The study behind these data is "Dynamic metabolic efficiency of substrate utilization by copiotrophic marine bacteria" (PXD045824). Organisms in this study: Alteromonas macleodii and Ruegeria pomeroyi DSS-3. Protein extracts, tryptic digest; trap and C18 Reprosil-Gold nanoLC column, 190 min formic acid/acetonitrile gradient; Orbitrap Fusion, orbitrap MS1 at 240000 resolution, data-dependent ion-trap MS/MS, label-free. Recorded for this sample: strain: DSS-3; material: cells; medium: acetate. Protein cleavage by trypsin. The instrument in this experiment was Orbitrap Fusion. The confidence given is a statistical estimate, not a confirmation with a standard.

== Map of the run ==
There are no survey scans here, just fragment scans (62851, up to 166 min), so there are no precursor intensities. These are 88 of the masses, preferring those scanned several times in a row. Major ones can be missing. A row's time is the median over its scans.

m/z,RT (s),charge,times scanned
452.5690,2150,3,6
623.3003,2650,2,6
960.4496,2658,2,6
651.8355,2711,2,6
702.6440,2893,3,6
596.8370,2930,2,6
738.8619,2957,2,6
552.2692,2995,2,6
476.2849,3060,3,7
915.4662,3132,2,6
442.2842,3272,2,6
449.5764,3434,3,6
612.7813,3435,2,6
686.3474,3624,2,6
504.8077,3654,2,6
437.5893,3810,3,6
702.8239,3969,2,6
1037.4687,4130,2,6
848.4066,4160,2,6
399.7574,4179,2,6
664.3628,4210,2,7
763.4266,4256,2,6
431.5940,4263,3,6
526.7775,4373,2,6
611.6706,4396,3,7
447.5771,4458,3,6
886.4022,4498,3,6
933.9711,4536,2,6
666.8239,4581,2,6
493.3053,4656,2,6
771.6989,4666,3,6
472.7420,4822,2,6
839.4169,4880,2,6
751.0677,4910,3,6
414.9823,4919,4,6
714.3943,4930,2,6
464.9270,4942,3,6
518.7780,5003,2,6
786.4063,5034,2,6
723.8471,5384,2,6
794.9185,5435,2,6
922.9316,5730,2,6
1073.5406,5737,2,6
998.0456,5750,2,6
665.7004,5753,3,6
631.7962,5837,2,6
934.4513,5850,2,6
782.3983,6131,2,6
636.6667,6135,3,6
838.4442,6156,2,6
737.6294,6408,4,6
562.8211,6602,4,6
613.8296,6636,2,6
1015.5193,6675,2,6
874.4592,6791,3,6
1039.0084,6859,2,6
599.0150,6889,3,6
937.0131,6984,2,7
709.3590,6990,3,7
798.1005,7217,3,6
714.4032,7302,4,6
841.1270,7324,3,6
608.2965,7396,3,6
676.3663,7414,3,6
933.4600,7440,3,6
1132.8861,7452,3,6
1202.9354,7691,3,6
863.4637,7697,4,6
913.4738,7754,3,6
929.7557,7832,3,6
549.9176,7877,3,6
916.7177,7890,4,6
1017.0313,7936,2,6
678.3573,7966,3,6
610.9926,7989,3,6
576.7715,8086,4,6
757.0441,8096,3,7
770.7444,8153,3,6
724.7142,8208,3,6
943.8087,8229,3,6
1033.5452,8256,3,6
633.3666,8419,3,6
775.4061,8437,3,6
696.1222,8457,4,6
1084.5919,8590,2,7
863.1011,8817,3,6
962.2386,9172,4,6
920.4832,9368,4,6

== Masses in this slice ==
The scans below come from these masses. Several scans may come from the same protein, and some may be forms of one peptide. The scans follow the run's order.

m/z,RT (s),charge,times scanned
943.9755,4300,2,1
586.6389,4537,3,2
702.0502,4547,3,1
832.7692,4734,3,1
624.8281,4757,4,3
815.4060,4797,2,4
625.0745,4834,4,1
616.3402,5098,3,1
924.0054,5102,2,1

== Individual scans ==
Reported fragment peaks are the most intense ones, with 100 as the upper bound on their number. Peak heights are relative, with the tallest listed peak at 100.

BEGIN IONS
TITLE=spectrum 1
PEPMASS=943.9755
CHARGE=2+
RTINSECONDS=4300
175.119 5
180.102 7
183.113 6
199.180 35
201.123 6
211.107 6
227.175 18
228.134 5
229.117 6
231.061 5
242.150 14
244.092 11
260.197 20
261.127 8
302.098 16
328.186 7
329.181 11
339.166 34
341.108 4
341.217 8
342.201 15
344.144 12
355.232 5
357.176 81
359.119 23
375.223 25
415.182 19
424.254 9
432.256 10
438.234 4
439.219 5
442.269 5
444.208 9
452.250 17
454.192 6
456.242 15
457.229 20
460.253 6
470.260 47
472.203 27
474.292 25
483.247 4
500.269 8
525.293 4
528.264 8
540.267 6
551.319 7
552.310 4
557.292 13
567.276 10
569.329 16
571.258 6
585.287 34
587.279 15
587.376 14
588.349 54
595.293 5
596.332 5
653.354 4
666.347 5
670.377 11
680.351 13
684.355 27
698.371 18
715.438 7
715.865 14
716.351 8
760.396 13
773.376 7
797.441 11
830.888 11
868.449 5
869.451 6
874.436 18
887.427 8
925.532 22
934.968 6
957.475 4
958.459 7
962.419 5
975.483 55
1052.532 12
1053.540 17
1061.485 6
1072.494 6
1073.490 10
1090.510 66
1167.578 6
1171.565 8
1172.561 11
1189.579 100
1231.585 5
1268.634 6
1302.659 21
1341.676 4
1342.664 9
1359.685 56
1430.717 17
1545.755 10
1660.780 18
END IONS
Fragment assignments:
y3 432.256
y5 588.349
y7 760.396
y8 874.436
y9 975.483
y10 1090.510
y11 1189.579
y11 2+ 595.293
y12 1302.659
y13 1359.685
y13 2+ 680.351
y14 1430.717
y14 2+ 715.865
y15 1545.755
y15 2+ 773.376
y16 1660.780
y16 2+ 830.888
y17 2+ 887.427
b2 227.175
b3 342.201
b4 457.229
b5 528.264
b6 585.287
b7 698.371
b8 797.441
y9-H2O 957.475
y9-NH3 958.459
y10-H2O 1072.494
y10-NH3 1073.490
y11-H2O 1171.565
y11-NH3 1172.561
y13-H2O 1341.676
y13-NH3 1342.664
b4-H2O 439.219
b6-H2O 567.276
a2 199.180
a5 500.269
a6 557.292
a7 670.377
parent-H2O 2+ 934.968
LD-CO internal 201.123
LD internal 229.117
DD internal 231.061
AGI internal 242.150
DAG internal 244.092
DDA internal 302.098
IVD internal 328.186
AGIV internal 341.217
LDD internal 344.144
DAGI internal 357.176
DDAG internal 359.119
LDDA internal 415.182
Top candidate: LLDDAGIVDTNGDGVREK [0.99]
Protein: Peptide/opine/nickel uptake family ABC transporter, periplasmic substrate-binding protein (SPO2814, Q5LPN4)

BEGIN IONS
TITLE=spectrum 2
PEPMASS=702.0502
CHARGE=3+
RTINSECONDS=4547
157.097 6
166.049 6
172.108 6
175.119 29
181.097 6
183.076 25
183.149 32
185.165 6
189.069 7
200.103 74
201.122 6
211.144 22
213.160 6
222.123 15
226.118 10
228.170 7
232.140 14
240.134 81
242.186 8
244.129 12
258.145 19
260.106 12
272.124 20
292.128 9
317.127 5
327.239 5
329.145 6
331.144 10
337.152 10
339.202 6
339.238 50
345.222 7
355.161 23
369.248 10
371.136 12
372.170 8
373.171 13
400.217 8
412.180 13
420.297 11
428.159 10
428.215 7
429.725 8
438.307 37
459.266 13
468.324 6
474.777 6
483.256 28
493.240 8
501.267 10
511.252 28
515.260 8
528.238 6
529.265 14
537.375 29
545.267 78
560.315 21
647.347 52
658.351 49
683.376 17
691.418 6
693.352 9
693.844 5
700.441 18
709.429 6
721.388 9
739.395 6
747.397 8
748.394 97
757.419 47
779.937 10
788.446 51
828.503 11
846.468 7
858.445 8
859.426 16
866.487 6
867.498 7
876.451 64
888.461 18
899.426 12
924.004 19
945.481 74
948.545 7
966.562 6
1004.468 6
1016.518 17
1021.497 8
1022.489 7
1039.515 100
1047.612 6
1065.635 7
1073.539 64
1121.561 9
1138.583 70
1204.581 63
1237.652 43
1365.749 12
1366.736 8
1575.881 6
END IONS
Fragment assignments:
y1 175.119
y3 345.222
y4 459.266
y5 560.315
y6 647.347
y7 748.394
y8 876.451
y9 1039.515
y10 1138.583
y11 1237.652
y12 1365.749
y12 2+ 683.376
y14 1575.881
y14 2+ 788.446
y16 2+ 866.487
y17 2+ 924.004
b2 258.145
b3 373.171
b5 529.265
b7 739.395
b8 867.498
b9 966.562
b10 1065.635
y8-H2O 858.445
y8-NH3 859.426
y8-H2O 2+ 429.725
y9-H2O 1021.497
y9-NH3 1022.489
y10-NH3 1121.561
y14-NH3 2+ 779.937
b2-H2O 240.134
b3-H2O 355.161
b4-H2O 412.180
b5-H2O 511.252
b7-H2O 721.388
b9-H2O 948.545
b9-H2O 2+ 474.777
b10-H2O 1047.612
a5 501.267
GV internal 157.097
PL-CO internal 183.149
PL internal 211.144
KV internal 228.170
LK internal 242.186
KD internal 244.129
DGV internal 272.124
YQ internal 292.128
KVV internal 327.239
PLK internal 339.238
KDGV internal 400.217
VPLK internal 438.307
PLKVV internal 537.375
PLKVVY internal 700.441
Top candidate: EKDGVPLKVVYQTSTNAVR [0.99]
Protein: Peptide/opine/nickel uptake family ABC transporter, periplasmic substrate-binding protein (SPO2814, Q5LPN4)
Probable co-eluting peptide: AQMGAGMVLPSEGR, 2+, precursor 702.34. Ions: b2 200.103, y2 232.140, b3 331.144, y5 545.267, y6 658.351, y7 757.419, y8 888.461, y9 945.481, y10 1016.518, y11 1073.539, y12 1204.581

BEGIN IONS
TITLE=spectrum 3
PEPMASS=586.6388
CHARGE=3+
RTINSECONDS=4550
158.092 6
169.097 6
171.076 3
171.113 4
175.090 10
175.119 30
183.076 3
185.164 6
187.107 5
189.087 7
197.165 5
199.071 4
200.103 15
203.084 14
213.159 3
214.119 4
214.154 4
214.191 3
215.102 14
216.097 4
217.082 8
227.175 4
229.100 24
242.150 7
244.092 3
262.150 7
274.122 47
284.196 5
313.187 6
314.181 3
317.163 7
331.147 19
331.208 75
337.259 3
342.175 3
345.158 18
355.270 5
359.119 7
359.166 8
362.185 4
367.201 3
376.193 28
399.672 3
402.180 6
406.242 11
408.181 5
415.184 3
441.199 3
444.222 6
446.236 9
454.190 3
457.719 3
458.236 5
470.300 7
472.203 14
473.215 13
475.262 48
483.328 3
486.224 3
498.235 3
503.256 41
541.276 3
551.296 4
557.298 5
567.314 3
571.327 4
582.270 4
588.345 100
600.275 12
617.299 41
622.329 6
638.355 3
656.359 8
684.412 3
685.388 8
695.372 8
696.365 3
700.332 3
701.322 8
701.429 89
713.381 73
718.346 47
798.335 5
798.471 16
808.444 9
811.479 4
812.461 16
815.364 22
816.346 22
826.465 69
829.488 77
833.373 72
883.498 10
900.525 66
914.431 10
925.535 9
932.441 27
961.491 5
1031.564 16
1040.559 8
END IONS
Fragment assignments:
y1 175.119
y3 331.208
y4 446.236
y5 503.256
y6 617.299
y7 718.346
y8 833.373
y9 932.441
b3 355.270
b4 470.300
b6 656.359
b7 713.381
b8 826.465
b9 925.535
b10 1040.559
y1-NH3 158.092
y3-NH3 314.181
y6-NH3 600.275
y7-H2O 700.332
y7-NH3 701.322
y8-H2O 815.364
y8-NH3 816.346
y8-H2O 2+ 408.181
y9-H2O 914.431
y9-H2O 2+ 457.719
b3-H2O 337.259
b5-H2O 567.314
b6-H2O 638.355
b7-H2O 695.372
a2 214.191
a7 685.388
a8 798.471
GI internal 171.113
IV-CO internal 185.164
VD-CO internal 187.107
DT-CO internal 189.087
DT-H2O internal 199.071
IV internal 213.159
VD internal 215.102
TN internal 216.097
DT internal 217.082
LL internal 227.175
AGI internal 242.150
DAG internal 244.092
DDAG internal 359.119
LDDA internal 415.184
Top candidate: KLLDDAGIVDTNGDGVR [0.99]
Protein: Peptide/opine/nickel uptake family ABC transporter, periplasmic substrate-binding protein (SPO2814, Q5LPN4)

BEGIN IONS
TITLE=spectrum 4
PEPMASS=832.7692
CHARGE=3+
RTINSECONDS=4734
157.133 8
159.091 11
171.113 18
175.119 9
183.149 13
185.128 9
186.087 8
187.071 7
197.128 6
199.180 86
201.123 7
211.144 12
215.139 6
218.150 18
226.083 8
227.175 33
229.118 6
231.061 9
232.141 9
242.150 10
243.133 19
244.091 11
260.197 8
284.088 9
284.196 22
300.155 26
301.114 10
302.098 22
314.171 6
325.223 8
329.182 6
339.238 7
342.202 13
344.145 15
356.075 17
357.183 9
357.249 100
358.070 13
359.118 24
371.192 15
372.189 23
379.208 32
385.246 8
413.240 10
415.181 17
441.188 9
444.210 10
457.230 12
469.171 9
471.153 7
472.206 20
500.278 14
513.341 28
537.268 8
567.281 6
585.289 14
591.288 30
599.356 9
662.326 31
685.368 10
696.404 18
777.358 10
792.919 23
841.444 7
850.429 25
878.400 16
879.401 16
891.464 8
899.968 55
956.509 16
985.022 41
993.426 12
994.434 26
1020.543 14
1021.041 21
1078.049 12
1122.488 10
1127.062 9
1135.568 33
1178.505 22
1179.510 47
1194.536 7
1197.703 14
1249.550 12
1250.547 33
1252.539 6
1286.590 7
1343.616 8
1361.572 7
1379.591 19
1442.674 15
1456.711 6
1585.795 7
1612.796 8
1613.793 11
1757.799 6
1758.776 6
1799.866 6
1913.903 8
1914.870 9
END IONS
Relative to scan 1, this peptide measures about 609.35 Da heavier. The peaks in common include scan 1's b2, b3, b4 and b6. Shifted by that mass, divided by the ion's charge: that scan's y5 to 1197.703 (y11 here), y11 2+ to 899.968 (y17 2+ here), y13 2+ to 985.022 (y19 2+ here), y14 2+ to 1020.543 (y20 2+ here), y15 2+ to 1078.049 (y21 2+ here).
Fragment assignments:
y2 260.197
y3 357.249
y5 513.341
y11 1197.703
y11 2+ 599.356
y13 2+ 685.368
y15 2+ 792.919
y16 2+ 850.429
y17 2+ 899.968
y18 2+ 956.509
y19 2+ 985.022
y20 2+ 1020.543
y21 2+ 1078.049
y22 2+ 1135.568
b2 227.175
b3 342.202
b4 457.230
b6 585.289
y3-H2O 339.238
y17-NH3 2+ 891.464
y22-NH3 2+ 1127.062
b6-H2O 567.281
a2 199.180
AGI internal 242.150
DAG internal 244.091
DDA internal 302.098
LDD internal 344.145
DDAG internal 359.118
LDDA internal 415.181
y20 2+ 13C 1021.041
Top candidate: LLDDAGIVDTNGDGVREKDGVPLK [0.99]
Protein: Peptide/opine/nickel uptake family ABC transporter, periplasmic substrate-binding protein (SPO2814, Q5LPN4)
Probable co-eluting peptide: GIIEAGQDTDAPDFGR, 2+, precursor 831.39. Ions: b2 171.113, y1 175.119, y2 232.141, b3 284.196, y3 379.208, b4 413.240, y5 591.288, y6 662.326, y7 777.358, y8 878.400, y9 993.426, y11 1178.505, y12 1249.550

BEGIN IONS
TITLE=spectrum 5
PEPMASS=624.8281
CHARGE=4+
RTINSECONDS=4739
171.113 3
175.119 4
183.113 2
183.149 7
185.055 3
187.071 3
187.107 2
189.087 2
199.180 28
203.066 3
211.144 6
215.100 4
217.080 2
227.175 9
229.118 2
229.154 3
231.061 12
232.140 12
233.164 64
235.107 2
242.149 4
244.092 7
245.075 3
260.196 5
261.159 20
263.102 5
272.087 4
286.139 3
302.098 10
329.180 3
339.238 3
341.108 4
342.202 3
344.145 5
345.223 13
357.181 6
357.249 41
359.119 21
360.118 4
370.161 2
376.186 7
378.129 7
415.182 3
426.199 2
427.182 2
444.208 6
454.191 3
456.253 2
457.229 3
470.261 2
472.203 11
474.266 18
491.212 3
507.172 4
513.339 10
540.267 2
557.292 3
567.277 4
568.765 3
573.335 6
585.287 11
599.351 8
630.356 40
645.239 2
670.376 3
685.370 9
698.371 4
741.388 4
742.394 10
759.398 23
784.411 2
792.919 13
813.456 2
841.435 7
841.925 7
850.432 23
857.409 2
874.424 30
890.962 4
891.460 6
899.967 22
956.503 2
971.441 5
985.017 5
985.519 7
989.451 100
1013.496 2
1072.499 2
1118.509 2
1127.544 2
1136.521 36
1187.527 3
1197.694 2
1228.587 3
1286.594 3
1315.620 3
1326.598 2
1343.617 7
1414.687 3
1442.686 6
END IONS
Same neutral mass as scan 4, at another charge and at about the same time. The peaks in common include that scan's y11, y11 2+, y13 2+, y15 2+, y16 2+, y17 2+, y18 2+ and y19 2+.
Fragment assignments:
y2 260.196
y3 357.249
y5 513.339
y11 1197.694
y11 2+ 599.351
y13 2+ 685.370
y14 2+ 742.394
y15 2+ 792.919
y16 2+ 850.432
y17 2+ 899.967
y18 2+ 956.503
y19 2+ 985.017
b2 227.175
b3 342.202
b4 457.229
b6 585.287
b7 698.371
y3-H2O 339.238
y15-NH3 2+ 784.411
y16-H2O 2+ 841.435
y16-NH3 2+ 841.925
y17-H2O 2+ 890.962
y17-NH3 2+ 891.460
b6-H2O 567.277
a2 199.180
a6 557.292
a7 670.376
AGI internal 242.149
DAG internal 244.092
DDA internal 302.098
LDD internal 344.145
DDAG internal 359.119
LDDA internal 415.182
y19 2+ 13C 985.519
Top candidate: LLDDAGIVDTNGDGVREKDGVPLK [0.99]
Protein: Peptide/opine/nickel uptake family ABC transporter, periplasmic substrate-binding protein (SPO2814, Q5LPN4)
Probable co-eluting peptide: IFDDEGVEIGR, 2+, precursor 625.31. Ions: y1 175.119, y2 232.140, b2 261.159, y3 345.223, b3 376.186, y4 474.266, b4 491.212, y5 573.335, y6 630.356, y7 759.398, y8 874.424, y9 989.451, y10 1136.521

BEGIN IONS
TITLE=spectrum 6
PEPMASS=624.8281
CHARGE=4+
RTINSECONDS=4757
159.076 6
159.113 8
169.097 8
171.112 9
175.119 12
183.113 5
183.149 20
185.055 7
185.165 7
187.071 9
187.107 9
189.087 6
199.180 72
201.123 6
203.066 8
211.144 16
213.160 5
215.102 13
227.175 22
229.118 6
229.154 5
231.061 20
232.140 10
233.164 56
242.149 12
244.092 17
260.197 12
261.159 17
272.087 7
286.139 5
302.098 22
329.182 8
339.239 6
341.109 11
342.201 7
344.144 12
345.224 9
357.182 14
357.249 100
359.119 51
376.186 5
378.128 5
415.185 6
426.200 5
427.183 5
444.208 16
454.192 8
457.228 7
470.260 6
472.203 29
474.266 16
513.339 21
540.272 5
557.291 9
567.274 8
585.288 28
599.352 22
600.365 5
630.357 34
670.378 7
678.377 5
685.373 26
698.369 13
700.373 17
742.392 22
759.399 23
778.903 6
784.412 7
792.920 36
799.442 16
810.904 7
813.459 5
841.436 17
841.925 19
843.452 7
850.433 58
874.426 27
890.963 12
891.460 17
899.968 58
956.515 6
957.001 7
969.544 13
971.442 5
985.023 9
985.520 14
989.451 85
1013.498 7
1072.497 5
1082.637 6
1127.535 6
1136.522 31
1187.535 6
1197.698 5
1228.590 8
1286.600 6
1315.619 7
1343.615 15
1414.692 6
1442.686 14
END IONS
Same precursor as scan 5 and at about the same time. Recurring here: that scan's y11 2+, y13 2+, y14 2+, y15 2+, y16 2+, y17 2+, y18 2+ and y19 2+.
Fragment assignments:
y2 260.197
y3 357.249
y5 513.339
y11 1197.698
y11 2+ 599.352
y13 2+ 685.373
y14 2+ 742.392
y15 2+ 792.920
y16 2+ 850.433
y17 2+ 899.968
y18 2+ 956.515
y19 2+ 985.023
b2 227.175
b3 342.201
b4 457.228
b6 585.288
b7 698.369
y3-H2O 339.239
y15-NH3 2+ 784.412
y16-H2O 2+ 841.436
y16-NH3 2+ 841.925
y17-H2O 2+ 890.963
y17-NH3 2+ 891.460
b6-H2O 567.274
a2 199.180
a6 557.291
a7 670.378
AGI internal 242.149
DAG internal 244.092
DDA internal 302.098
LDD internal 344.144
DDAG internal 359.119
LDDA internal 415.185
y19 2+ 13C 985.520
Top candidate: LLDDAGIVDTNGDGVREKDGVPLK [0.99]
Protein: Peptide/opine/nickel uptake family ABC transporter, periplasmic substrate-binding protein (SPO2814, Q5LPN4)
Probable co-eluting peptide: IFDDEGVEIGR, 2+, precursor 625.31. Ions: y1 175.119, y2 232.140, b2 261.159, y3 345.224, b3 376.186, y4 474.266, y6 630.357, y7 759.399, y8 874.426, y9 989.451, y10 1136.522

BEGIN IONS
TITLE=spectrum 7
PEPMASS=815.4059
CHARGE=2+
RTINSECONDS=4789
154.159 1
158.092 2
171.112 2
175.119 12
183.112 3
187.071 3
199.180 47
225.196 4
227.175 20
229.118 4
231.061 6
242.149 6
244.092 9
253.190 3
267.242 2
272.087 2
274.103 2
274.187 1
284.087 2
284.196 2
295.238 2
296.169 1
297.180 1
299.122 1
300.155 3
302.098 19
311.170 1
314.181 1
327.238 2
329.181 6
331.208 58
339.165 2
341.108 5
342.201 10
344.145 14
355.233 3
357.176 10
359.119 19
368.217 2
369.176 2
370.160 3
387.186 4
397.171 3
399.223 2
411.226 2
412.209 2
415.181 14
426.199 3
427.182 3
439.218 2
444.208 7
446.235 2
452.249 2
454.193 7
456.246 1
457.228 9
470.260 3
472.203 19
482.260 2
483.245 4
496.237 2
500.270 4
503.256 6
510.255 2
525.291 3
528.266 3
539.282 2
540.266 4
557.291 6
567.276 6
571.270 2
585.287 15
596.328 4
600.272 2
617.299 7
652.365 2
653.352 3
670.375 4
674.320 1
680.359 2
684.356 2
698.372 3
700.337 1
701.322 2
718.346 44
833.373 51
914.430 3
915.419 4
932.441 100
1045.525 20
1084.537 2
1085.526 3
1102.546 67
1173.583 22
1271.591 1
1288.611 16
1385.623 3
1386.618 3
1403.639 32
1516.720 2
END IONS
Compared with scan 3, the neutral mass is about 128.10 Da lighter. Recurring here: that scan's y1, y3, y4, y5, y6, y7, y8 and y9. Shifted by that mass: scan 3's b3 to 227.175 (b2 here), b4 to 342.201 (b3 here), b6 to 528.266 (b5 here), b7 to 585.287 (b6 here), b8 to 698.372 (b7 here).
Fragment assignments:
y1 175.119
y2 274.187
y3 331.208
y4 446.235
y5 503.256
y6 617.299
y7 718.346
y8 833.373
y9 932.441
y10 1045.525
y11 1102.546
y12 1173.583
y13 1288.611
y14 1403.639
y15 1516.720
b2 227.175
b3 342.201
b4 457.228
b5 528.266
b6 585.287
b7 698.372
y1-NH3 158.092
y3-NH3 314.181
y6-NH3 600.272
y7-H2O 700.337
y7-NH3 701.322
y9-H2O 914.430
y9-NH3 915.419
y11-H2O 1084.537
y11-NH3 1085.526
y13-NH3 1271.591
y14-H2O 1385.623
y14-NH3 1386.618
b4-H2O 439.218
b5-H2O 510.255
b6-H2O 567.276
b7-H2O 680.359
a2 199.180
a5 500.270
a6 557.291
a7 670.375
GI internal 171.112
DA internal 187.071
LD internal 229.118
DD internal 231.061
AGI internal 242.149
DAG internal 244.092
DDA internal 302.098
LDD internal 344.145
DAGI internal 357.176
DDAG internal 359.119
LDDA internal 415.181
Top candidate: LLDDAGIVDTNGDGVR [0.99]
Protein: Peptide/opine/nickel uptake family ABC transporter, periplasmic substrate-binding protein (SPO2814, Q5LPN4)

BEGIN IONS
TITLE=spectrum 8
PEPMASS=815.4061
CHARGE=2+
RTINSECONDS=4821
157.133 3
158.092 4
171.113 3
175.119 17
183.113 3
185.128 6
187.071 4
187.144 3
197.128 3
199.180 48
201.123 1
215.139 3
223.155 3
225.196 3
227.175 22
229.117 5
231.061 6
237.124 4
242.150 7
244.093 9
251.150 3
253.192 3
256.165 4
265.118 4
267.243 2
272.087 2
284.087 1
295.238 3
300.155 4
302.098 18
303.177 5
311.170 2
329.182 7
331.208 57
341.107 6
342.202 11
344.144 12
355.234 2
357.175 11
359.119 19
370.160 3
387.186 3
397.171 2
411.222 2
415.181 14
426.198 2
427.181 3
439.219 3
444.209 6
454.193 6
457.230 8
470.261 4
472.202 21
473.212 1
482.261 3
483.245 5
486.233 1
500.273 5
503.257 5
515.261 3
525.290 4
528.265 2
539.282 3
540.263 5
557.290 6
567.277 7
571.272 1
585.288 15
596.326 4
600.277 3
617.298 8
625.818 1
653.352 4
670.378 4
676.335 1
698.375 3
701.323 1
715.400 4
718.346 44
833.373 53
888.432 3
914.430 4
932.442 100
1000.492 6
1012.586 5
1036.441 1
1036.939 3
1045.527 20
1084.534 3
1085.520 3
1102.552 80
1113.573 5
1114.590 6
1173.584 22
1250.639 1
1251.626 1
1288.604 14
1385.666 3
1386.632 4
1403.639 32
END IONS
The same precursor as scan 7. Recurring here: scan 7's y7, y8, y9, y10, y11, y12, y13 and y14.
Fragment assignments:
y1 175.119
y3 331.208
y5 503.257
y6 617.298
y7 718.346
y8 833.373
y9 932.442
y10 1045.527
y11 1102.552
y12 1173.584
y13 1288.604
y14 1403.639
b2 227.175
b3 342.202
b4 457.230
b5 528.265
b6 585.288
b7 698.375
y1-NH3 158.092
y5-NH3 486.233
y6-NH3 600.277
y7-NH3 701.323
y9-H2O 914.430
y11-H2O 1084.534
y11-NH3 1085.520
b4-H2O 439.219
b6-H2O 567.277
a2 199.180
a5 500.273
a6 557.290
a7 670.378
GI internal 171.113
DA internal 187.071
LD-CO internal 201.123
LD internal 229.117
DD internal 231.061
AGI internal 242.150
DAG internal 244.093
DDA internal 302.098
LDD internal 344.144
DAGI internal 357.175
DDAG internal 359.119
LDDA internal 415.181
Top candidate: LLDDAGIVDTNGDGVR [0.99]
Protein: Peptide/opine/nickel uptake family ABC transporter, periplasmic substrate-binding protein (SPO2814, Q5LPN4)

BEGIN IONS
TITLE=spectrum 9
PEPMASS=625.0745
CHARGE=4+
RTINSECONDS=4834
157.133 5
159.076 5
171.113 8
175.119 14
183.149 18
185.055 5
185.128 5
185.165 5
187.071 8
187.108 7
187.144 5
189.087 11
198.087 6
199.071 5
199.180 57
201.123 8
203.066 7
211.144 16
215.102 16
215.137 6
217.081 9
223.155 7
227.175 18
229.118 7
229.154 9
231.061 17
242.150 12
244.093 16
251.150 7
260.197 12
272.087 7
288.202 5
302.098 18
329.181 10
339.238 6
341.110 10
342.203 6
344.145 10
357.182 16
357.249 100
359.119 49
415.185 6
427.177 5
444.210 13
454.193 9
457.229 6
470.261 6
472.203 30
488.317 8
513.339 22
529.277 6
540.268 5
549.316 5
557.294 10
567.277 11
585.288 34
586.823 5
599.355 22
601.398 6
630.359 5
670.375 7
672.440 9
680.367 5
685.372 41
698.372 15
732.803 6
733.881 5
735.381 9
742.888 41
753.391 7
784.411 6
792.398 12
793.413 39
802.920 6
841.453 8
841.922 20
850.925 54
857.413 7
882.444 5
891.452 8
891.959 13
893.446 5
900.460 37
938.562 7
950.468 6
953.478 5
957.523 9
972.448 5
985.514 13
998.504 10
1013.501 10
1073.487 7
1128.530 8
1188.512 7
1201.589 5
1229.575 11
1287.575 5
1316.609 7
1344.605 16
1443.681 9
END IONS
Against scan 4, the neutral mass is about 0.98 Da heavier. Shared peaks include scan 4's b3, b4, b6, y2, y3, y5, y11 2+ and y13 2+. Moved by the same mass, divided by the ion's charge: scan 4's y15 2+ to 793.413, y16 2+ to 850.925, y17 2+ to 900.460, y19 2+ to 985.514.
Fragment assignments:
y2 260.197
y3 357.249
y5 513.339
y11 2+ 599.355
y13 2+ 685.372
y14 2+ 742.888
y15 2+ 793.413
y15 3+ 529.277
y16 2+ 850.925
y17 2+ 900.460
y19 2+ 985.514
b2 227.175
b3 342.203
b4 457.229
b6 585.288
b7 698.372
y3-H2O 339.238
y14-H2O 2+ 733.881
y16-H2O 2+ 841.922
y17-H2O 2+ 891.452
b6-H2O 567.277
b7-H2O 680.367
a2 199.180
a6 557.294
a7 670.375
DA-CO internal 159.076
GI internal 171.113
PL-CO internal 183.149
DA internal 187.071
VD-CO internal 187.108
DT-CO internal 189.087
DT-H2O internal 199.071
LD-CO internal 201.123
DD-CO internal 203.066
PL internal 211.144
VD internal 215.102
DT internal 217.081
LD internal 229.118
DD internal 231.061
AGI internal 242.150
DAG internal 244.093
DDA internal 302.098
LDD internal 344.145
DDAG internal 359.119
LDDA internal 415.185
y17-H2O 2+ 13C 891.959
Top candidate: LLDDAGIVDTN[+0.9840]GDGVREKDGVPLK [0.99]
Protein: Peptide/opine/nickel uptake family ABC transporter, periplasmic substrate-binding protein (SPO2814, Q5LPN4)

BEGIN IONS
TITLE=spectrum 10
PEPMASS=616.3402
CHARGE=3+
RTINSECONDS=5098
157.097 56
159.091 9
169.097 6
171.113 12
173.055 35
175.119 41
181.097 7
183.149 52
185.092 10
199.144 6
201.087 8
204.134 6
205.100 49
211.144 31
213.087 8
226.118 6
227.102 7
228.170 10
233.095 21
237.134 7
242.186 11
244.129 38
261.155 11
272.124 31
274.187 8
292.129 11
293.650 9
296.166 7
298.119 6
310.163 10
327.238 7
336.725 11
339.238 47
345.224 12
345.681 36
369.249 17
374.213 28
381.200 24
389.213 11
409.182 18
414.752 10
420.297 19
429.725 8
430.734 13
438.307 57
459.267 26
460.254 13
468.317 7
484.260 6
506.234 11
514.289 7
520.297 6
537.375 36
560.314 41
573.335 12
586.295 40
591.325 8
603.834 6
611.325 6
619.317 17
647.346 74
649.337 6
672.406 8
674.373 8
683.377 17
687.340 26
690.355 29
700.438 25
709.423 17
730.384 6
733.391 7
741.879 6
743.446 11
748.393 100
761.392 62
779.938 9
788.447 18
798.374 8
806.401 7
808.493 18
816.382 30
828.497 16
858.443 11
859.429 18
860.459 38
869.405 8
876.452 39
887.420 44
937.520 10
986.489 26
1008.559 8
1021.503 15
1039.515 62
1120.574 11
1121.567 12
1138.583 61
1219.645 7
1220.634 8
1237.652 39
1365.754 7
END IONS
Against scan 2, the neutral mass is about 257.13 Da lighter. Recurring here: scan 2's y7, y8, y9, y10, y11, y12, y12 2+ and y14 2+. Shifted by that mass: that scan's b9 to 709.423 (b7 here), b10 to 808.493 (b8 here).
Fragment assignments:
y1 175.119
y2 274.187
y3 345.224
y4 459.267
y5 560.314
y6 647.346
y7 748.393
y8 876.452
y9 1039.515
y10 1138.583
y11 1237.652
y12 1365.754
y12 2+ 683.377
y14 2+ 788.447
b2 173.055
b3 272.124
b7 709.423
b8 808.493
y7-H2O 730.384
y8-H2O 858.443
y8-NH3 859.429
y8-H2O 2+ 429.725
y9-H2O 1021.503
y10-H2O 1120.574
y10-NH3 1121.567
y11-H2O 1219.645
y11-NH3 1220.634
y12-H2O 2+ 674.373
y14-NH3 2+ 779.938
a3 244.129
KVV internal 327.238
PLK internal 339.238
VPLK internal 438.307
PLKVV internal 537.375
PLKVVY internal 700.438
Top candidate: DGVPLKVVYQTSTNAVR [0.99]
Protein: Peptide/opine/nickel uptake family ABC transporter, periplasmic substrate-binding protein (SPO2814, Q5LPN4)
Probable co-eluting peptide: HVGDPIAAVVAETPDQAR, 3+, precursor 615.99. Ions: b2 237.134, y3 374.213, b4 409.182, b5 506.234, y5 586.295, b6 619.317, y6 687.340, b7 690.355, b8 761.392, y7 816.382, b9 860.459, y8 887.420, y9 986.489

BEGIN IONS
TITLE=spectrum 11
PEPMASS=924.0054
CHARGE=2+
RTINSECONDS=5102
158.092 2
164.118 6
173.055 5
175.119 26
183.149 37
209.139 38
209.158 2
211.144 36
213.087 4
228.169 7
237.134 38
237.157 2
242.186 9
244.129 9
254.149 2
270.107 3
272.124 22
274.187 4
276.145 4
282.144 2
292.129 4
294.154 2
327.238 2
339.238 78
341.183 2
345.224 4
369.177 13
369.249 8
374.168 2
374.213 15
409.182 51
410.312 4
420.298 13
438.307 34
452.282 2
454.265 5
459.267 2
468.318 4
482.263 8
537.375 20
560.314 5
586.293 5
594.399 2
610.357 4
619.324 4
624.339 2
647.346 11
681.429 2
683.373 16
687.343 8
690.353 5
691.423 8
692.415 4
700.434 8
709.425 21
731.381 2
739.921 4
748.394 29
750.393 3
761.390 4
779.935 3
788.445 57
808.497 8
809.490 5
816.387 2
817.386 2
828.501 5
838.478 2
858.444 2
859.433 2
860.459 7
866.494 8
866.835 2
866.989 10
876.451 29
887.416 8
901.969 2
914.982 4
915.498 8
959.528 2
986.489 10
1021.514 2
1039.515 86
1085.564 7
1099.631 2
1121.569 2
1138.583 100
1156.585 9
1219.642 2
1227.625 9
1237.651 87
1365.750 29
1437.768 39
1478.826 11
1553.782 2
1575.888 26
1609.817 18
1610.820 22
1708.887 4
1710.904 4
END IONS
The same neutral mass as scan 10, in a different charge state and at about the same time. The peaks in common include scan 10's y7, y8, y9, y10, y11, y12, y12 2+ and y14 2+.
Fragment assignments:
y1 175.119
y2 274.187
y3 345.224
y4 459.267
y5 560.314
y6 647.346
y7 748.394
y8 876.451
y9 1039.515
y10 1138.583
y11 1237.651
y11 2+ 619.324
y12 1365.750
y12 2+ 683.373
y13 1478.826
y13 2+ 739.921
y14 1575.888
y14 2+ 788.445
y16 2+ 866.494
b2 173.055
b3 272.124
b4 369.177
b5 482.263
b6 610.357
b7 709.425
b8 808.497
y1-NH3 158.092
y8-H2O 858.444
y8-NH3 859.433
y9-H2O 1021.514
y10-NH3 1121.569
y11-H2O 1219.642
y14-NH3 2+ 779.935
a3 244.129
a4 341.183
a5 454.265
a7 681.429
parent-NH3 2+ 915.498
PL-CO internal 183.149
PL internal 211.144
KV internal 228.169
LK internal 242.186
GVP internal 254.149
YQ internal 292.129
KVV internal 327.238
PLK internal 339.238
STNA internal 374.168
VPLK internal 438.307
PLKVV internal 537.375
PLKVVY internal 700.434
y16 2+ 13C 866.989
Top candidate: DGVPLKVVYQTSTNAVR [0.99]
Protein: Peptide/opine/nickel uptake family ABC transporter, periplasmic substrate-binding protein (SPO2814, Q5LPN4)
Probable co-eluting peptide: HVGDPIAAVVAETPDQAR, 2+, precursor 923.48. Ions: b2 237.134, b3 294.154, y3 374.213, b4 409.182, y5 586.293, y6 687.343, b7 690.353, b8 761.390, y7 816.387, b9 860.459, y8 887.416, b10 959.528, y9 986.489, y10 1085.564, y12 1227.625, y14 1437.768, y16 1609.817, y17 1708.887

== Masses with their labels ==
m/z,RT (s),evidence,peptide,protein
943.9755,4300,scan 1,LLDDAGIVDTNGDGVREK,"Peptide/opine/nickel uptake family ABC transporter, periplasmic substrate-binding protein (Q5LPN4)"
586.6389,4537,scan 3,KLLDDAGIVDTNGDGVR,"Peptide/opine/nickel uptake family ABC transporter, periplasmic substrate-binding protein (Q5LPN4)"
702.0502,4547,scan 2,EKDGVPLKVVYQTSTNAVR,"Peptide/opine/nickel uptake family ABC transporter, periplasmic substrate-binding protein (Q5LPN4)"
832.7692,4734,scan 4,LLDDAGIVDTNGDGVREKDGVPLK,"Peptide/opine/nickel uptake family ABC transporter, periplasmic substrate-binding protein (Q5LPN4)"
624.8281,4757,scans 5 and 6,LLDDAGIVDTNGDGVREKDGVPLK,"Peptide/opine/nickel uptake family ABC transporter, periplasmic substrate-binding protein (Q5LPN4)"
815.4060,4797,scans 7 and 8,LLDDAGIVDTNGDGVR,"Peptide/opine/nickel uptake family ABC transporter, periplasmic substrate-binding protein (Q5LPN4)"
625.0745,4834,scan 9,LLDDAGIVDTN[+0.9840]GDGVREKDGVPLK,"Peptide/opine/nickel uptake family ABC transporter, periplasmic substrate-binding protein (Q5LPN4)"
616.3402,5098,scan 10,DGVPLKVVYQTSTNAVR,"Peptide/opine/nickel uptake family ABC transporter, periplasmic substrate-binding protein (Q5LPN4)"
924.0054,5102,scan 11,DGVPLKVVYQTSTNAVR,"Peptide/opine/nickel uptake family ABC transporter, periplasmic substrate-binding protein (Q5LPN4)"

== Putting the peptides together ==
- Scans 1, 2, 3, 4, 5, 6, 7, 8, 9, 10 and 11: 6 peptides of Peptide/opine/nickel uptake family ABC transporter, periplasmic substrate-binding protein (SPO2814, Q5LPN4). These scans cover residues 377-412 of its 573 residues.